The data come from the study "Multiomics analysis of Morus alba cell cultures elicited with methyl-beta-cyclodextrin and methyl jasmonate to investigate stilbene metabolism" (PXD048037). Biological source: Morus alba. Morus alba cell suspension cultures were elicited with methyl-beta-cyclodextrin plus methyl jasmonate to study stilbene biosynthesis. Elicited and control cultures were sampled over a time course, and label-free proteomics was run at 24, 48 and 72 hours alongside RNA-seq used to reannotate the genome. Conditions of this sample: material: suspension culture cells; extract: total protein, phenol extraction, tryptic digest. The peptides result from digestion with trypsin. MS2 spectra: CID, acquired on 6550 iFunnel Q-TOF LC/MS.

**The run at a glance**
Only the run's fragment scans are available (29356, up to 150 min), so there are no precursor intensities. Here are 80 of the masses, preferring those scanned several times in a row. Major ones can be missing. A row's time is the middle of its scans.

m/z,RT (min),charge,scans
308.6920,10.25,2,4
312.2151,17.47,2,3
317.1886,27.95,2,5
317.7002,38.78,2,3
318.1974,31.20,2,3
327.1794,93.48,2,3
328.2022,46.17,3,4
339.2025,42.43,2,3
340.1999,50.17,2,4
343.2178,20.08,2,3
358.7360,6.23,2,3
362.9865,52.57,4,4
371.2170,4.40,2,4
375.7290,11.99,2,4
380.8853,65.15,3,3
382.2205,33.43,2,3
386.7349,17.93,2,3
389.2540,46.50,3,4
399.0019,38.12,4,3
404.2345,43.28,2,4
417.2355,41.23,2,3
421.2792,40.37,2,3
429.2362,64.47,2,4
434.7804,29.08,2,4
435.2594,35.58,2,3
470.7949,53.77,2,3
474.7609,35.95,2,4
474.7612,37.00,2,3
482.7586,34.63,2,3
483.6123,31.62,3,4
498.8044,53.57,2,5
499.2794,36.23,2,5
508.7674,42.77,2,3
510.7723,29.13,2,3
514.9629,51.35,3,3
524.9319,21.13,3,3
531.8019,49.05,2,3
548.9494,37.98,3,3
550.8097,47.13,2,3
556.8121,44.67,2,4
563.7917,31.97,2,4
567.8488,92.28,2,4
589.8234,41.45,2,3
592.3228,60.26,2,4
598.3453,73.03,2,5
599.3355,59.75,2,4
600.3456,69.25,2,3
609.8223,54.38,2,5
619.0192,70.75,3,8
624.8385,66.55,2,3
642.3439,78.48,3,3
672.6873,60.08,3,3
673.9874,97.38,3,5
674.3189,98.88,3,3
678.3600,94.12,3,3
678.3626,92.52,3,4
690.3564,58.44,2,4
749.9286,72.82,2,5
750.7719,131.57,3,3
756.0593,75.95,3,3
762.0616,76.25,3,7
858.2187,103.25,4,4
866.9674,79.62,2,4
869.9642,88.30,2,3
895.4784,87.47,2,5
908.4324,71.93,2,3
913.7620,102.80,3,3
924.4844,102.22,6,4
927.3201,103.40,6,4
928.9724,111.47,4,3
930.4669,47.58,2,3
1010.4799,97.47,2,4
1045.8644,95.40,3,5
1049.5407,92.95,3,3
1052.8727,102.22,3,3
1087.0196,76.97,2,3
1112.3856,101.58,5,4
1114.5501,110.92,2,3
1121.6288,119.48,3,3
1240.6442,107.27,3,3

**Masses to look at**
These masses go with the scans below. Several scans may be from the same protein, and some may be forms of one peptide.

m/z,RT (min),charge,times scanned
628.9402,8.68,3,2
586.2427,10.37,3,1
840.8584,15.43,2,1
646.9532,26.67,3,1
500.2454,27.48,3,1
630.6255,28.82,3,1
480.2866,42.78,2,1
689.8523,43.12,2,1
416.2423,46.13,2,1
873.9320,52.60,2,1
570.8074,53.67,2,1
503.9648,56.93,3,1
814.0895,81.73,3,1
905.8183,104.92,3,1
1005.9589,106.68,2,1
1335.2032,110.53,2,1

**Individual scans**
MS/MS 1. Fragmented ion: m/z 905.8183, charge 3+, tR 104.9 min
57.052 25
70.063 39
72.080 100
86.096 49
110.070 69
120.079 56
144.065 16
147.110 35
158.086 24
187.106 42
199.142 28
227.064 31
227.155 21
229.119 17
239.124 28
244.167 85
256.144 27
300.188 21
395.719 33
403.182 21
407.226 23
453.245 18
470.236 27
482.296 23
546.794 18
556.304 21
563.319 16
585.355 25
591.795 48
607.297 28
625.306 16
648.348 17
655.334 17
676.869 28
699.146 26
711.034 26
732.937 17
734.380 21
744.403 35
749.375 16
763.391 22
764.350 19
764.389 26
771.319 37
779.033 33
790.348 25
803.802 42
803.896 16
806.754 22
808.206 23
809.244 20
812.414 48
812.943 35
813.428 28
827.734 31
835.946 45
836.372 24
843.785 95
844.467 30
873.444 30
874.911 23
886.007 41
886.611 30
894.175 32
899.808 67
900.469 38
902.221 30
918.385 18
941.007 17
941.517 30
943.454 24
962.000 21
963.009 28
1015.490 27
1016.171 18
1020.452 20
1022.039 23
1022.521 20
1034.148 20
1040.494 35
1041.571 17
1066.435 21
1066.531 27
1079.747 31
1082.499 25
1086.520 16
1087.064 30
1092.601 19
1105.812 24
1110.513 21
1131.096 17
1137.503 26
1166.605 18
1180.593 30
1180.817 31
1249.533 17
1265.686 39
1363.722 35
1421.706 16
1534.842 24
Top hit: VSPWHDIPLHLGDGVFNFVVEIPK
Confidence in the match: confident, 99%
Protein: inorganic diphosphatase (L484_010420, W9QRG5, Morus notabilis)
What each peak is:
- immonium P, 70.063
- immonium V, 72.080
- immonium L/I, 86.096
- immonium H, 110.070
- immonium F, 120.079
- b(2), 187.106
- y(2), 244.167
- b(4), 470.236
- y(5), 585.355
- b(10)++, 591.795
- b(5), 607.297
- b(11)++, 648.348
- b(12)++, 676.869
- b(13)++, 734.380
- b(15)++, 812.414
- y(15)++, 835.946
- parent-H2O+++, 899.808
- y(17)++, 941.007
- y(17)++ isotope, 941.517
- y(9), 1092.601
- y(12), 1363.722

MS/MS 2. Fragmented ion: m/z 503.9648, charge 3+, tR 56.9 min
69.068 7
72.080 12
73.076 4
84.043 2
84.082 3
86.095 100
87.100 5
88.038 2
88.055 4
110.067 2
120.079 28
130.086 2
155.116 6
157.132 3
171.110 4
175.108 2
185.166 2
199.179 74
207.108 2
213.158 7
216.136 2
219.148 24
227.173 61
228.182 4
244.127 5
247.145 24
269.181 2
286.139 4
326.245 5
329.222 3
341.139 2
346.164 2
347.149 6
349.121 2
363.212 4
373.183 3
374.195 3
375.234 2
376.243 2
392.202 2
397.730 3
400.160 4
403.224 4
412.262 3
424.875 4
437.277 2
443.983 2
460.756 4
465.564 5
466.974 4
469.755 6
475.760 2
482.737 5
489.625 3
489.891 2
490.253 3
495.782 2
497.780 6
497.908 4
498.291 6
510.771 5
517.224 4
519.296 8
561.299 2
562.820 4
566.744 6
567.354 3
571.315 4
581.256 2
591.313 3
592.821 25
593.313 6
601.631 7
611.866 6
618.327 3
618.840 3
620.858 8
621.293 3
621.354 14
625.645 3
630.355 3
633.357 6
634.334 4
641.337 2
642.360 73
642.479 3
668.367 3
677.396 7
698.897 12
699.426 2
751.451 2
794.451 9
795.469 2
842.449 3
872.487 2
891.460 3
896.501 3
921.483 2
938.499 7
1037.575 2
Top hit: IIVFVGSPIKHEK(+43.01)
Confidence in the match: leaning, 65%
Other contenders: IIVFVGSPIK(+43.01)HEK [doubtful, 25%]
The site of the modification is ambiguous.
Protein: 26S proteasome non-ATPase regulatory subunit 4 homolog (L484_026664, W9T0R3, Morus notabilis)
What each peak is under the best match:
- immonium V, 72.080
- immonium E-H2O, 84.043
- immonium K-NH3, 84.082
- immonium L/I, 86.095
- immonium F, 120.079
- int. IV-CO, 185.166
- a(2), 199.179
- int. IV, 213.158
- int. VF-CO, 219.148
- b(2), 227.173
- int. VGS, 244.127
- int. VF, 247.145
- b(3), 326.245
- y(6)++, 397.730
- y(8)-H2O++, 460.756
- y(8)++, 469.755
- parent-NH3+++, 498.291
- y(9)-NH3++, 510.771
- y(9)++, 519.296
- y(10)++, 592.821
- y(11)-H2O++, 633.357
- y(11)++, 642.360
- y(12)++, 698.897
- y(6), 794.451
- b(8)-H2O, 795.469
- y(8)-NH3, 921.483
- y(8), 938.499
- y(9), 1037.575

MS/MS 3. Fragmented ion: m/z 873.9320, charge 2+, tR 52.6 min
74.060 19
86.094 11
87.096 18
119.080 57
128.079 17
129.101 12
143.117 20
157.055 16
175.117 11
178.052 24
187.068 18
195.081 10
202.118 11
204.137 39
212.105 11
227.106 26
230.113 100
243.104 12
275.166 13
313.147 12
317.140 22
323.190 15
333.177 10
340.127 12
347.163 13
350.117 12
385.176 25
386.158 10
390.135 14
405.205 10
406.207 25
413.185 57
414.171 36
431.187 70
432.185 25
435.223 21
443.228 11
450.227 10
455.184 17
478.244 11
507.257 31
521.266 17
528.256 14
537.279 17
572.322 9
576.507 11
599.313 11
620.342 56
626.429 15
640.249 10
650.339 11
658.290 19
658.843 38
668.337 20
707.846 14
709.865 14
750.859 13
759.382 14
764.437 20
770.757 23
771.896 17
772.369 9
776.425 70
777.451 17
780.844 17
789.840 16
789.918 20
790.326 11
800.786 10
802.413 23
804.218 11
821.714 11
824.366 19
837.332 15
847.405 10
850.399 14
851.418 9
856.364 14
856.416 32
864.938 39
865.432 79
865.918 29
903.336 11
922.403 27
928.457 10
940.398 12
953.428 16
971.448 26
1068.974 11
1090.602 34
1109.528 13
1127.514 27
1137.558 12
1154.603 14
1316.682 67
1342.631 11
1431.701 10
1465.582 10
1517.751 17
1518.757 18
Top hit: TQSNPENTVGVLTMAGK
Confidence in the match: fairly confident, 90%
Protein: 26S proteasome non-ATPase regulatory subunit 4 homolog (L484_026664, W9T0R3, Morus notabilis)
What each peak is:
- a(1), 74.060
- immonium L/I, 86.094
- y(1)-H2O, 129.101
- a(2), 202.118
- y(2), 204.137
- b(2)-H2O, 212.105
- b(2), 230.113
- b(3), 317.140
- y(4), 406.207
- b(4)-H2O, 413.185
- b(4), 431.187
- int. NPEN, 455.184
- y(5), 507.257
- y(11)-NH3++, 537.279
- y(6), 620.342
- b(6)-NH3, 640.249
- y(13)-NH3++, 650.339
- y(13)++, 658.843
- y(15)-NH3++, 750.859
- y(15)++, 759.382
- y(8), 776.425
- parent-H2O++, 864.938
- parent-NH3++, 865.432
- b(9)-H2O, 953.428
- b(9), 971.448
- y(11), 1090.602
- b(11)-H2O, 1109.528
- b(11), 1127.514
- y(13), 1316.682
- y(15), 1517.751
- y(15) isotope, 1518.757

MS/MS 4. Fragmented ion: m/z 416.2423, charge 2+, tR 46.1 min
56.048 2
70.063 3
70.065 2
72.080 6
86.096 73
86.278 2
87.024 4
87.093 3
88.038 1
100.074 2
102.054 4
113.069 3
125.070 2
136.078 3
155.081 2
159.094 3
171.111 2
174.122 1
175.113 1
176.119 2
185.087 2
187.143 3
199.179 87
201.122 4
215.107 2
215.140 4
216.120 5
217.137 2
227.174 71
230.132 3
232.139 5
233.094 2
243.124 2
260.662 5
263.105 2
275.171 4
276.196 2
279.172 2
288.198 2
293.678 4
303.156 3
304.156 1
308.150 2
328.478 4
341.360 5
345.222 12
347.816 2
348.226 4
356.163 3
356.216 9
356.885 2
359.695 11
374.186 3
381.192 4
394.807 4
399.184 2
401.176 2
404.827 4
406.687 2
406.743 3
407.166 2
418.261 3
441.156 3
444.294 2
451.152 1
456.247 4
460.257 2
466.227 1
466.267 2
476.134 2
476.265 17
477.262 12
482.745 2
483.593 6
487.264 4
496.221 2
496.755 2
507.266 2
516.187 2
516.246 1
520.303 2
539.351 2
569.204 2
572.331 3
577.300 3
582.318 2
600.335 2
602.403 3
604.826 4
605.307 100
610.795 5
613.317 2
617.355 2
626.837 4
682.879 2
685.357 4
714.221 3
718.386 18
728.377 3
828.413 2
Top hit: LLEMIGR
Confidence in the match: fairly confident, 95%
Protein: 26S proteasome non-ATPase regulatory subunit 4 homolog (L484_026664, W9T0R3, Morus notabilis)
What each peak is:
- immonium L/I, 86.096
- immonium E, 102.054
- int. IG, 171.111
- a(2), 199.179
- b(2), 227.174
- y(2), 232.139
- y(5)++, 303.156
- y(3), 345.222
- b(3), 356.216
- y(6)++, 359.695
- y(4), 476.265
- b(4), 487.264
- b(5), 600.335
- y(5), 605.307
- y(6), 718.386

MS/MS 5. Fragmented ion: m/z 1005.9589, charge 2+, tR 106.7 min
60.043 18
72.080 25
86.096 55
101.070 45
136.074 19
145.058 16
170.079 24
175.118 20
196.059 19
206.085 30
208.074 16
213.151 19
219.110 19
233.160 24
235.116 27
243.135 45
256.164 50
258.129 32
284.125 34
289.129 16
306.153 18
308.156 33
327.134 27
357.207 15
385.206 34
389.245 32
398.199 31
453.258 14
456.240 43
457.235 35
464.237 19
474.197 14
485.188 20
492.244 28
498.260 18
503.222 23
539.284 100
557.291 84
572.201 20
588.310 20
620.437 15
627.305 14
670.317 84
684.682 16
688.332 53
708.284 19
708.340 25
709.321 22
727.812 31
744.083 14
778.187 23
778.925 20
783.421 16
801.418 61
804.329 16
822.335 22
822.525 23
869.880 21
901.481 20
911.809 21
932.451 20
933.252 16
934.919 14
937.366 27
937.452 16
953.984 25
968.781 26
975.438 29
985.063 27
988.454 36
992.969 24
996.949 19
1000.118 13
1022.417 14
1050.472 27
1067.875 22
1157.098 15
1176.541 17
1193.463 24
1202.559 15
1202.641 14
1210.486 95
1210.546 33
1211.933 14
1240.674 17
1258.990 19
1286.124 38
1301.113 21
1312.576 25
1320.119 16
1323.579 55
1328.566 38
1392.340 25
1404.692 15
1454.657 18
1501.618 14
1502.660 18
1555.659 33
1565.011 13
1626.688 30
Top hit: (+43.01)-VLEATMIC(+57.02)IDNSEWMR
Confidence in the match: fairly confident, 90%
Protein: 26S proteasome non-ATPase regulatory subunit 4 homolog (L484_026664, W9T0R3, Morus notabilis)
What each peak is:
- immonium S, 60.043
- immonium V, 72.080
- immonium L/I, 86.096
- y(1), 175.118
- b(2), 256.164
- y(2)-NH3, 289.129
- a(3), 357.207
- b(3), 385.206
- b(4), 456.240
- y(3), 492.244
- b(5)-H2O, 539.284
- b(5), 557.291
- b(6)-H2O, 670.317
- b(6), 688.332
- y(11)++, 727.812
- b(7), 801.418
- y(15)++, 934.919
- y(7), 937.366
- parent-H2O++, 996.949
- y(8), 1050.472
- y(9)-NH3, 1193.463
- y(9), 1210.486
- y(10), 1323.579
- b(13)-NH3, 1502.660
- y(12), 1555.659
- y(13), 1626.688

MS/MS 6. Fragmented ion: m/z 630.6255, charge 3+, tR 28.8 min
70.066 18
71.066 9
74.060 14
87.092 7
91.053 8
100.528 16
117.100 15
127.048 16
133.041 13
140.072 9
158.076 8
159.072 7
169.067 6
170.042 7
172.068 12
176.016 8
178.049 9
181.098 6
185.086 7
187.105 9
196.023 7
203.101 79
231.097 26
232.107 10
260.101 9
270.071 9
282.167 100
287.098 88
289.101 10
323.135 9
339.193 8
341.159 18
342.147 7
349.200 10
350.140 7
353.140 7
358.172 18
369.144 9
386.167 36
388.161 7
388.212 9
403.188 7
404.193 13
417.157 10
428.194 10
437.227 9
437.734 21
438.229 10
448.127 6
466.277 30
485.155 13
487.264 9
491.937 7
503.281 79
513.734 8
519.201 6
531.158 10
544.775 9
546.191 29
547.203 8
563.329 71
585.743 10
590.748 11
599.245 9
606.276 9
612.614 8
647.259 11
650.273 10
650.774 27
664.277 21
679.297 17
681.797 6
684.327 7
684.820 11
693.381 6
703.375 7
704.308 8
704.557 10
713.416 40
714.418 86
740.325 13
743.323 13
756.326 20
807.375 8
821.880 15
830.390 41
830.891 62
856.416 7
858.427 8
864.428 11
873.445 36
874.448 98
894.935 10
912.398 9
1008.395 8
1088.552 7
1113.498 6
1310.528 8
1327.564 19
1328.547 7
Top hit: TEYERPSYGDEPPPPR
Confidence in the match: fairly confident, 90%
Protein: Pro-resilin (L484_013569, W9QPR4, Morus notabilis)
What each peak is:
- immonium P, 70.066
- a(1), 74.060
- a(2), 203.101
- b(2), 231.097
- y(5)++, 282.167
- y(4), 466.277
- b(8)++, 513.734
- y(5), 563.329
- b(10)-H2O++, 590.748
- b(11)++, 664.277
- b(5), 679.297
- y(12)++, 684.327
- y(14)-NH3++, 821.880
- y(14)++, 830.390
- y(14)++ isotope, 830.891
- y(8), 864.428
- b(11)-NH3, 1310.528
- b(11), 1327.564
Further peaks fit a co-eluting peptide: GNDVC(+57.02)PIPGTTK, 2+, precursor 629.81. Ions: b(3) 287.098, b(4) 386.167, y(5) 503.281, y(7) 713.416, y(8) 873.445

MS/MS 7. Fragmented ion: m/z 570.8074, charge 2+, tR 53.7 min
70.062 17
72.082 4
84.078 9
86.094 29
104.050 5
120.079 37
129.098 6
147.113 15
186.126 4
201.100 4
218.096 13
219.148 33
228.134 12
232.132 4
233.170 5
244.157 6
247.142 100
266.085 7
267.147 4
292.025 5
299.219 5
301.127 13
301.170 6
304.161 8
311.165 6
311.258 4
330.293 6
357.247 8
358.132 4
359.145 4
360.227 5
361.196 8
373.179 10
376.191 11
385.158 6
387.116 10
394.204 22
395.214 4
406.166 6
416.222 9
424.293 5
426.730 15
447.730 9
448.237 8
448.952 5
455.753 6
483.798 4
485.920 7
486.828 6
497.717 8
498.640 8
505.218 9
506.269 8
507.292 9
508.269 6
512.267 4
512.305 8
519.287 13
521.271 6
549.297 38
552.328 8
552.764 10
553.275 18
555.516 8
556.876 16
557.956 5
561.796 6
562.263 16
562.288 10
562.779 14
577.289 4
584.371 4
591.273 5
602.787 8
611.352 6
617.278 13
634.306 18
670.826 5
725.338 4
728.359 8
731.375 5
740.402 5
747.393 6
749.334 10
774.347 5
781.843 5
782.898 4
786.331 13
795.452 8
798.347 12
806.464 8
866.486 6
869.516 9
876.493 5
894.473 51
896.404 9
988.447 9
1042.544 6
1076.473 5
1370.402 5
Top hit: VFFLDGSGK(+43.01)K
Confidence in the match: leaning, 80%
Protein: inorganic diphosphatase (L484_010420, W9QRG5, Morus notabilis), if the peptide is right
What each peak is:
- immonium V, 72.082
- immonium L/I, 86.094
- immonium F, 120.079
- y(1), 147.113
- a(2), 219.148
- b(2), 247.142
- int. GSGK(+43.01), 373.179
- b(3), 394.204
- y(8)++, 447.730
- b(4), 507.292
- y(9)-H2O++, 512.267
- y(5), 519.287
- y(9)++, 521.271
- parent-H2O++, 561.796
- parent-NH3++, 562.288
- y(6)-NH3, 617.278
- y(6), 634.306
- y(7), 747.393
- y(8), 894.473

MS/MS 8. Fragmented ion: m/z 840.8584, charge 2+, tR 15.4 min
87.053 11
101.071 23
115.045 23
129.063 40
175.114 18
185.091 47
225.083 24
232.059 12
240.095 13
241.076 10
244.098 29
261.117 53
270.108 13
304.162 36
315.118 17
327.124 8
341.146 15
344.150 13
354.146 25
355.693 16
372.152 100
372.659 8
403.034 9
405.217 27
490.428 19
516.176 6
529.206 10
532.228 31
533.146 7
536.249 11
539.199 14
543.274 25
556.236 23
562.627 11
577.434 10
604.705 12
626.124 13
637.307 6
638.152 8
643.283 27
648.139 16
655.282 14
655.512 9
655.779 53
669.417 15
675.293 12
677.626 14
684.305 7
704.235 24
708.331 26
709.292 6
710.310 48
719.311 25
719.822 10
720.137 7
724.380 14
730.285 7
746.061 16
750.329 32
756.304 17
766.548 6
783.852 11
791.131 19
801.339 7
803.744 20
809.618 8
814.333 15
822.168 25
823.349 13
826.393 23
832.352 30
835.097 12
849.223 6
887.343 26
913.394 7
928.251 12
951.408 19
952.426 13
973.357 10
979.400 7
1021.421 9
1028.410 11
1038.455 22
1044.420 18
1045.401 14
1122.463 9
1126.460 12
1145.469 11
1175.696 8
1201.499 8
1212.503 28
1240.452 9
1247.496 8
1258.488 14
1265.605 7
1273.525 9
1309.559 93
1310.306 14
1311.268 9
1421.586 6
Top hit: GGEQPSSSQDATMTER
Confidence in the match: confident, 99%
Protein: 26S proteasome non-ATPase regulatory subunit 4 homolog (L484_026664, W9T0R3, Morus notabilis)
What each peak is:
- immonium Q, 101.071
- y(2), 304.162
- b(4)-H2O, 354.146
- b(4), 372.152
- y(3), 405.217
- y(4), 536.249
- b(6)-NH3, 539.199
- b(6), 556.236
- y(5), 637.307
- y(12)++, 655.282
- y(6), 708.331
- y(13)-H2O++, 710.310
- y(13)++, 719.311
- y(14)++, 783.852
- y(7), 823.349
- parent-NH3++, 832.352
- y(8), 951.408
- y(9)-NH3, 1021.421
- y(9), 1038.455
- b(11), 1044.420
- b(12), 1145.469
- y(11), 1212.503
- b(13)-H2O, 1258.488
- y(12), 1309.559

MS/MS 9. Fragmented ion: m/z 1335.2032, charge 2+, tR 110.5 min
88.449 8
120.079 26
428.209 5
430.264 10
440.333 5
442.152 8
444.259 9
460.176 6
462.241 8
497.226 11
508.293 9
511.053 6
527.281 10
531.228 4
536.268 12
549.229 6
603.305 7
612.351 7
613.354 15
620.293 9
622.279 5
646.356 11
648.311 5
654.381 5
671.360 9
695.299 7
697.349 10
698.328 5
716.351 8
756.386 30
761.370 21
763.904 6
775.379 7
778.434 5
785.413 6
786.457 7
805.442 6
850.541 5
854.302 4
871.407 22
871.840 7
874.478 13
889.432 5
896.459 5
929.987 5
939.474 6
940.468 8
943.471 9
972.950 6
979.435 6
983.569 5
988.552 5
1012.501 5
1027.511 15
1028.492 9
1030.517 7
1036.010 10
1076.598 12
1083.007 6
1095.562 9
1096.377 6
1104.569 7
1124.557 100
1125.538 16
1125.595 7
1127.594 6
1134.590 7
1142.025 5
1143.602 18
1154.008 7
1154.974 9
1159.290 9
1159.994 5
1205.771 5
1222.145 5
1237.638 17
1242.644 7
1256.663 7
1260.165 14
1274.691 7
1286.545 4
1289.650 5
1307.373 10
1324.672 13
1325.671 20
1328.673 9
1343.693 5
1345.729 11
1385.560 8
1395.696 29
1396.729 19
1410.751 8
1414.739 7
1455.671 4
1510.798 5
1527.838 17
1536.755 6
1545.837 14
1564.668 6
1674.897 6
Top hit: LLADQSFVSSILASLPGVDPNDPSVK
Confidence in the match: fairly confident, 90%
Protein: 26S proteasome non-ATPase regulatory subunit 4 homolog (L484_026664, W9T0R3, Morus notabilis)
What each peak is:
- immonium F, 120.079
- y(4), 430.264
- int. DPND, 442.152
- y(5)-H2O, 527.281
- y(7), 756.386
- y(8), 871.407
- b(8), 874.478
- b(9)-H2O, 943.471
- y(10), 1027.511
- b(10)-H2O, 1030.517
- y(11), 1124.557
- b(11)-H2O, 1143.602
- y(12), 1237.638
- b(12), 1274.691
- y(13), 1324.672
- y(13) isotope, 1325.671
- b(13), 1345.729
- y(14), 1395.696
- b(14)-H2O, 1414.739
- b(15)-H2O, 1527.838
- b(15), 1545.837

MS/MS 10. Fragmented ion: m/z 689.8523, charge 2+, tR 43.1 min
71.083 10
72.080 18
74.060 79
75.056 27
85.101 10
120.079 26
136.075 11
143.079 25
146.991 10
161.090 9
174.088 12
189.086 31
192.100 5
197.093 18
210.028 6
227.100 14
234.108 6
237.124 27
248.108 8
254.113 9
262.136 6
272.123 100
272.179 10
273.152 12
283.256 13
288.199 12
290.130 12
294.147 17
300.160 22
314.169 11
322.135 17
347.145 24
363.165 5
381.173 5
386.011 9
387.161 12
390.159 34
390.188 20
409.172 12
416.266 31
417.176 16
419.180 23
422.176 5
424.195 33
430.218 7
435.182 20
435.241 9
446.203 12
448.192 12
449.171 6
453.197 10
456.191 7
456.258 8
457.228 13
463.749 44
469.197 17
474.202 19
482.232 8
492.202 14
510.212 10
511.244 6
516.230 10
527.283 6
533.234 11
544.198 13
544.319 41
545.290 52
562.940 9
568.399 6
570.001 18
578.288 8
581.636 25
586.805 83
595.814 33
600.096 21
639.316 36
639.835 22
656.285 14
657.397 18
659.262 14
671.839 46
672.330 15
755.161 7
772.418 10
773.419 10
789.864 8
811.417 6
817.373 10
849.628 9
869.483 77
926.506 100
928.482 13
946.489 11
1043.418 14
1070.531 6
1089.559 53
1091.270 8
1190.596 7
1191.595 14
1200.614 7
Top hit: TSTYGPDIQQLR
Confidence in the match: confident, 99%
Protein: Maltase (L484_025925, W9RFL8, Morus notabilis)
What each peak is:
- a(1), 74.060
- immonium Y, 136.075
- a(2), 161.090
- b(2), 189.086
- a(3), 262.136
- b(3)-H2O, 272.123
- y(2), 288.199
- b(3), 290.130
- int. TYG, 322.135
- y(3), 416.266
- b(4)-H2O, 435.182
- y(7)++, 435.241
- b(4), 453.197
- y(8)++, 463.749
- b(5)-H2O, 492.202
- b(5), 510.212
- y(4)-NH3, 527.283
- y(4), 544.319
- y(9)++, 545.290
- y(10)-H2O++, 586.805
- y(10)++, 595.814
- y(11)++, 639.316
- y(5), 657.397
- y(6), 772.418
- b(8)-H2O, 817.373
- y(7), 869.483
- y(8), 926.506
- y(9), 1089.559
- y(10), 1190.596

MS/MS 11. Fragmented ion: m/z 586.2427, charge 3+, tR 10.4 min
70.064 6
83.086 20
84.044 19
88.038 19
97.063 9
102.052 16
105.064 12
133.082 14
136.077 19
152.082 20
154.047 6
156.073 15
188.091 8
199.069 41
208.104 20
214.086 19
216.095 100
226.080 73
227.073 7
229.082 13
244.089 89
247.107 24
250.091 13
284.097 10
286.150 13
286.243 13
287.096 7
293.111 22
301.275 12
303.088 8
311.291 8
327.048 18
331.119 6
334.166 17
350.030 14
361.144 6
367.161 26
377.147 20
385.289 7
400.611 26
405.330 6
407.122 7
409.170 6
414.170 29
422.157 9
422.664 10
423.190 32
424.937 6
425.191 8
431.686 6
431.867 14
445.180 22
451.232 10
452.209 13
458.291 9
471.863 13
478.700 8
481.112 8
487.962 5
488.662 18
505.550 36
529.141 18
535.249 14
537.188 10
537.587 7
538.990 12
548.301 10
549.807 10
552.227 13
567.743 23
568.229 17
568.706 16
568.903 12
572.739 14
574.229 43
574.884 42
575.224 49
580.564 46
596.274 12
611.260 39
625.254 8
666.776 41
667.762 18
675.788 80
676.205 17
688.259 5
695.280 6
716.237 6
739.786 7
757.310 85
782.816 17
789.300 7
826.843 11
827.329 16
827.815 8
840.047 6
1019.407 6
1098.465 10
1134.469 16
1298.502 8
Top hit: NEYESSQGEHGSGYGR
Confidence in the match: fairly confident, 90%
Protein: Pro-resilin (L484_013569, W9QPR4, Morus notabilis)
What each peak is:
- immonium E-H2O, 84.044
- immonium Y, 136.077
- a(2), 216.095
- b(2)-H2O, 226.080
- b(2), 244.089
- y(8)++, 431.686
- y(11)++, 567.743
- parent-NH3+++, 580.564
- y(6), 596.274
- y(12)++, 611.260
- y(13)-H2O++, 666.776
- y(13)++, 675.788
- y(14)++, 757.310
- y(11), 1134.469

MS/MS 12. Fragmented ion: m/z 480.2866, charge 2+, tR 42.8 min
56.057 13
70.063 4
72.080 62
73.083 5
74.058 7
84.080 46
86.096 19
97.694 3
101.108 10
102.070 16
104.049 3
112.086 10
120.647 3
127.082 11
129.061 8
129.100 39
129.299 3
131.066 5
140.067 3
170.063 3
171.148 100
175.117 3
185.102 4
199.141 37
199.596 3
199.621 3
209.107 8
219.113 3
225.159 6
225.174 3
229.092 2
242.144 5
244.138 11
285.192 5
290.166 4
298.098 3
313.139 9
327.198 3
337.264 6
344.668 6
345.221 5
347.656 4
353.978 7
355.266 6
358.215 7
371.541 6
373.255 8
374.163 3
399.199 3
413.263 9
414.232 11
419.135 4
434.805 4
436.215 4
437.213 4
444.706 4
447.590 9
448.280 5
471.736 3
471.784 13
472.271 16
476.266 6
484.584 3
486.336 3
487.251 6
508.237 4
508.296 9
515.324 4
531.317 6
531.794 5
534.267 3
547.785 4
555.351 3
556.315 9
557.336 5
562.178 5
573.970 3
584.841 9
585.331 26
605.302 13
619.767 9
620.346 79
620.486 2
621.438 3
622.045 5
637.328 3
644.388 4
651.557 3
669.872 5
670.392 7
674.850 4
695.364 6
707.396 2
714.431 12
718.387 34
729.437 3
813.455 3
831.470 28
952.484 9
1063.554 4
Relative to scan 4, the neutral mass is about 128.09 Da heavier. Recurring here: scan 4's y(3), y(4), y(5) and y(6). Shifted by that mass: scan 4's b(2) to 355.266 (b(3) here).
Top hit: KLLEMIGR
Confidence in the match: fairly confident, 90%
Protein: 26S proteasome non-ATPase regulatory subunit 4 homolog (L484_026664, W9T0R3, Morus notabilis)
What each peak is:
- immonium K-NH3, 84.080
- immonium L/I, 86.096
- a(1), 101.108
- immonium R-NH3, 112.086
- y(1), 175.117
- b(2)-NH3, 225.159
- y(3), 345.221
- b(3), 355.266
- y(4), 476.266
- y(5), 605.302
- y(6), 718.387
- y(7)-H2O, 813.455
- y(7), 831.470

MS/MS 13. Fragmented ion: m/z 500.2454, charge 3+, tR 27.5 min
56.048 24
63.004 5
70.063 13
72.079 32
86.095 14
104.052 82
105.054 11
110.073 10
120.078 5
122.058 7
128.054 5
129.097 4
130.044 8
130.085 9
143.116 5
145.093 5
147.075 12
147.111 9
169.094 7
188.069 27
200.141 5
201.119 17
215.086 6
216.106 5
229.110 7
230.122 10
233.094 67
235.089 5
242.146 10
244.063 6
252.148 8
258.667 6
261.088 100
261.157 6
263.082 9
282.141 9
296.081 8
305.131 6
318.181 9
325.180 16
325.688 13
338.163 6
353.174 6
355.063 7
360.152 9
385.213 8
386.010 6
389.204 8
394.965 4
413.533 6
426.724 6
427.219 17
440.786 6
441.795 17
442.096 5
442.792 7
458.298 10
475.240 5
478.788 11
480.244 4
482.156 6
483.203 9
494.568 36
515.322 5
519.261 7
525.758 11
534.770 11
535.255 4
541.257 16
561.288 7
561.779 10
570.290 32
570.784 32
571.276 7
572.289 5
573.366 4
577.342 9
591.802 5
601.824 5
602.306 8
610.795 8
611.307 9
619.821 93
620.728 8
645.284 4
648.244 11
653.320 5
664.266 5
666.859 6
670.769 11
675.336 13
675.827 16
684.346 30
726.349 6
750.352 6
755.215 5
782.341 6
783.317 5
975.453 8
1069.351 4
Top hit: MEVATDEQHTPIK
Confidence in the match: confident, 99%
Protein: inorganic diphosphatase (L484_010420, W9QRG5, Morus notabilis)
What each peak is:
- immonium P, 70.063
- immonium V, 72.079
- immonium L/I, 86.095
- immonium M, 104.052
- immonium M isotope, 105.054
- immonium H, 110.073
- y(1)-NH3, 130.085
- y(1), 147.111
- a(2), 233.094
- b(2), 261.088
- b(3), 360.152
- y(4), 458.298
- y(8)-H2O++, 475.240
- parent-NH3+++, 494.568
- y(9)-H2O++, 525.758
- y(9)++, 534.770
- y(10)-H2O++, 561.288
- y(10)-NH3++, 561.779
- y(10)++, 570.290
- y(5)-H2O, 577.342
- y(11)-NH3++, 611.307
- y(11)++, 619.821
- y(12)-H2O++, 675.336
- y(12)-NH3++, 675.827
- y(12)++, 684.346

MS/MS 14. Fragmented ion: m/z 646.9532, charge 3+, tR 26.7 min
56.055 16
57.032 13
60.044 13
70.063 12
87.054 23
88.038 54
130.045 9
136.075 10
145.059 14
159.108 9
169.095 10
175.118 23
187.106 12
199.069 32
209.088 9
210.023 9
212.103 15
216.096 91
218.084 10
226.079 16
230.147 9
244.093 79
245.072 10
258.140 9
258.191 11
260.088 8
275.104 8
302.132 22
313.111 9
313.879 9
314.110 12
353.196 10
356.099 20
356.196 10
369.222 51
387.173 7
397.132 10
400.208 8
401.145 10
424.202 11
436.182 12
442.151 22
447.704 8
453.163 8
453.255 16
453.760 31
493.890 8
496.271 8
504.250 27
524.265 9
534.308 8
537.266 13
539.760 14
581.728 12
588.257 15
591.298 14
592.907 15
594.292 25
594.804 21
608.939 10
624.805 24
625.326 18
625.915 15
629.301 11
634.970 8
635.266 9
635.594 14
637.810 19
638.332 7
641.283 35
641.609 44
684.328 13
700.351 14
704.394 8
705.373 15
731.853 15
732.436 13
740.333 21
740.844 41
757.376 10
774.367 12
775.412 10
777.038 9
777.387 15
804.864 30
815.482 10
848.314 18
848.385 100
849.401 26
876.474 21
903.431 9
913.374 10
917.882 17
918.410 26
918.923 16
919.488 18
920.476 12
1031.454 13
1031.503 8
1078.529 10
Top hit: NESEYERPSYGEEPPR
Confidence in the match: confident, 99%
Protein: Pro-resilin (L484_013569, W9QPR4, Morus notabilis)
What each peak is:
- immonium S, 60.044
- immonium P, 70.063
- a(1), 87.054
- immonium Y, 136.075
- y(1), 175.118
- a(2), 216.096
- b(2)-H2O, 226.079
- b(2), 244.093
- b(3)-H2O, 313.111
- y(3), 369.222
- y(7)++, 424.202
- b(4)-H2O, 442.151
- y(10)++, 594.292
- y(15)+++, 608.939
- parent-NH3+++, 641.283
- y(6), 684.328
- y(12)++, 740.333
- y(13)++, 804.864
- y(14)++, 848.385

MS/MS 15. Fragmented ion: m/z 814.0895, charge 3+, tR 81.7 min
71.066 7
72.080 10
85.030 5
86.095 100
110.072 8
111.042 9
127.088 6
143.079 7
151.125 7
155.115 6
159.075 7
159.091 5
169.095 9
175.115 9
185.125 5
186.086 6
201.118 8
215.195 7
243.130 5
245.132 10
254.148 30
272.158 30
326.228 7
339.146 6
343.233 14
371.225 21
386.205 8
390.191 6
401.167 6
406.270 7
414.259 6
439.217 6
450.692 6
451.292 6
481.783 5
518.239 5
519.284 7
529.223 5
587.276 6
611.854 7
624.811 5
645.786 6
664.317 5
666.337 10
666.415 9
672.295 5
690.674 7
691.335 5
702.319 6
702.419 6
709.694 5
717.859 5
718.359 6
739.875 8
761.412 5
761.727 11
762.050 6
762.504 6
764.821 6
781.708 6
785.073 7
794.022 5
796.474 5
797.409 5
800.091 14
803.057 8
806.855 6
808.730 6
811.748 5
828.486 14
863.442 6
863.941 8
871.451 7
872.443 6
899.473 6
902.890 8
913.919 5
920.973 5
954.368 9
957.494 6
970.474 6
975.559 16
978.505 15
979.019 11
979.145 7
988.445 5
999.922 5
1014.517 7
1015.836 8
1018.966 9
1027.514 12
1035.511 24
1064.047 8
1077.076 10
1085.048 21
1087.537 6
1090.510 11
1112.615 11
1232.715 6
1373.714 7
Top hit: ASLVNDVDDVEK(+43.01)HFPGTLTAIR
Confidence in the match: doubtful, 35%
Protein: inorganic diphosphatase (L484_010420, W9QRG5, Morus notabilis), if the peptide is right
What each peak is:
- immonium V, 72.080
- immonium L/I, 86.095
- immonium H, 110.072
- b(2), 159.075
- y(1), 175.115
- b(3)-H2O, 254.148
- b(3), 272.158
- a(4), 343.233
- b(4), 371.225
- y(8), 828.486
- y(15)++, 871.451
- y(16)++, 920.973
- y(9), 975.559
- y(17)++, 978.505
- y(18)++, 1035.511
- y(19)++, 1085.048
- y(10), 1112.615

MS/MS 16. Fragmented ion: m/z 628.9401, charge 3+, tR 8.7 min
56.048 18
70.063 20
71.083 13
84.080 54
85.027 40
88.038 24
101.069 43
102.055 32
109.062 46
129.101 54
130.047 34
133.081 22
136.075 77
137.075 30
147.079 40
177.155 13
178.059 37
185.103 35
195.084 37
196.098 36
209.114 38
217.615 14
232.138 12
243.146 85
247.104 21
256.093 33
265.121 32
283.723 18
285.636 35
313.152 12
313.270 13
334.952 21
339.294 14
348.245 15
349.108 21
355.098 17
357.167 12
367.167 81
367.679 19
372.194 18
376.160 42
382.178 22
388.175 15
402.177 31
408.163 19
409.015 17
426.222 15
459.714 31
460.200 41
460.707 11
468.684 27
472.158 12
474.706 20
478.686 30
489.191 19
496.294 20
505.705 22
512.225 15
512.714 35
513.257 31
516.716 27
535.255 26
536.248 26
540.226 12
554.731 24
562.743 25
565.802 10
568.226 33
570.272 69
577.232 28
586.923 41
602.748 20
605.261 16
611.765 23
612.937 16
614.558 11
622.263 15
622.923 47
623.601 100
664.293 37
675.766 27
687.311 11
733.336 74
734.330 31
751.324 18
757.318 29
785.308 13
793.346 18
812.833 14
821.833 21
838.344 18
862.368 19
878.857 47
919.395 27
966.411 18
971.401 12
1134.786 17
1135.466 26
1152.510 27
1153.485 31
Top hit: KNEYESSQGEHGSGYGR
Confidence in the match: confident, 99%
Protein: Pro-resilin (L484_013569, W9QPR4, Morus notabilis)
What each peak is:
- immonium K-NH3, 84.080
- immonium Q, 101.069
- immonium E, 102.055
- immonium Y, 136.075
- y(2), 232.138
- b(2), 243.146
- y(7)++, 367.167
- b(3), 372.194
- b(6)++, 376.160
- y(9)++, 460.200
- b(8)-H2O++, 474.706
- b(9)++, 512.225
- b(4), 535.255
- b(10)-NH3++, 568.226
- y(12)-NH3++, 602.748
- parent-H2O+++, 622.923
- b(5), 664.293
- y(7), 733.336
- b(6), 751.324
- y(14)++, 757.318
- y(15)-H2O++, 812.833
- y(15)++, 821.833
- b(7), 838.344
- y(8), 862.368
- y(16)++, 878.857
- y(9), 919.395
- b(8), 966.411
- b(10)-NH3, 1135.466

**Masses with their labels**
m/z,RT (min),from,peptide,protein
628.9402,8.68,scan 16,KNEYESSQGEHGSGYGR,Pro-resilin (W9QPR4)
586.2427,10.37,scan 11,NEYESSQGEHGSGYGR,Pro-resilin (W9QPR4)
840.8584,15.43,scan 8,GGEQPSSSQDATMTER,26S proteasome non-ATPase regulatory subunit 4 homolog (W9T0R3)
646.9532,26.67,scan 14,NESEYERPSYGEEPPR,Pro-resilin (W9QPR4)
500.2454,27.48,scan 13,MEVATDEQHTPIK,inorganic diphosphatase (W9QRG5)
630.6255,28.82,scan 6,TEYERPSYGDEPPPPR,Pro-resilin (W9QPR4)
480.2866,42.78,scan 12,KLLEMIGR,26S proteasome non-ATPase regulatory subunit 4 homolog (W9T0R3)
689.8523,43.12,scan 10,TSTYGPDIQQLR,Maltase (W9RFL8)
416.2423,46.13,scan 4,LLEMIGR,26S proteasome non-ATPase regulatory subunit 4 homolog (W9T0R3)
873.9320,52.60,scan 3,TQSNPENTVGVLTMAGK,26S proteasome non-ATPase regulatory subunit 4 homolog (W9T0R3)
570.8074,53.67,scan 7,VFFLDGSGK(+43.01)K (uncertain),"inorganic diphosphatase (W9QRG5), if the peptide is right"
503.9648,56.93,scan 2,IIVFVGSPIKHEK(+43.01) (site uncertain),26S proteasome non-ATPase regulatory subunit 4 homolog (W9T0R3)
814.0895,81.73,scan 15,ASLVNDVDDVEK(+43.01)HFPGTLTAIR (only a guess),"inorganic diphosphatase (W9QRG5), if the peptide is right"
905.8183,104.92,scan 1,VSPWHDIPLHLGDGVFNFVVEIPK,inorganic diphosphatase (W9QRG5)
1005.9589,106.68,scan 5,(+43.01)-VLEATMIC(+57.02)IDNSEWMR,26S proteasome non-ATPase regulatory subunit 4 homolog (W9T0R3)
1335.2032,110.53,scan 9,LLADQSFVSSILASLPGVDPNDPSVK,26S proteasome non-ATPase regulatory subunit 4 homolog (W9T0R3)

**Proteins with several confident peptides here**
- Scans 1 and 13: 2 peptides of inorganic diphosphatase (L484_010420, W9QRG5, Morus notabilis). These scans cover residues 83-106 and 112-124 of its 297 residues. Scans 7 and 15 may belong here too.
- Scans 2, 3, 4, 5, 8, 9 and 12: 7 peptides of 26S proteasome non-ATPase regulatory subunit 4 homolog (L484_026664, W9T0R3, Morus notabilis). These scans cover residues 2-17, 41-57, 110-130, 259-274 and 353-378 of its 405 residues.
- Scans 6, 11, 14 and 16: 4 peptides of Pro-resilin (L484_013569, W9QPR4, Morus notabilis). These scans cover residues 174-190, 222-237 and 286-301 of its 395 residues.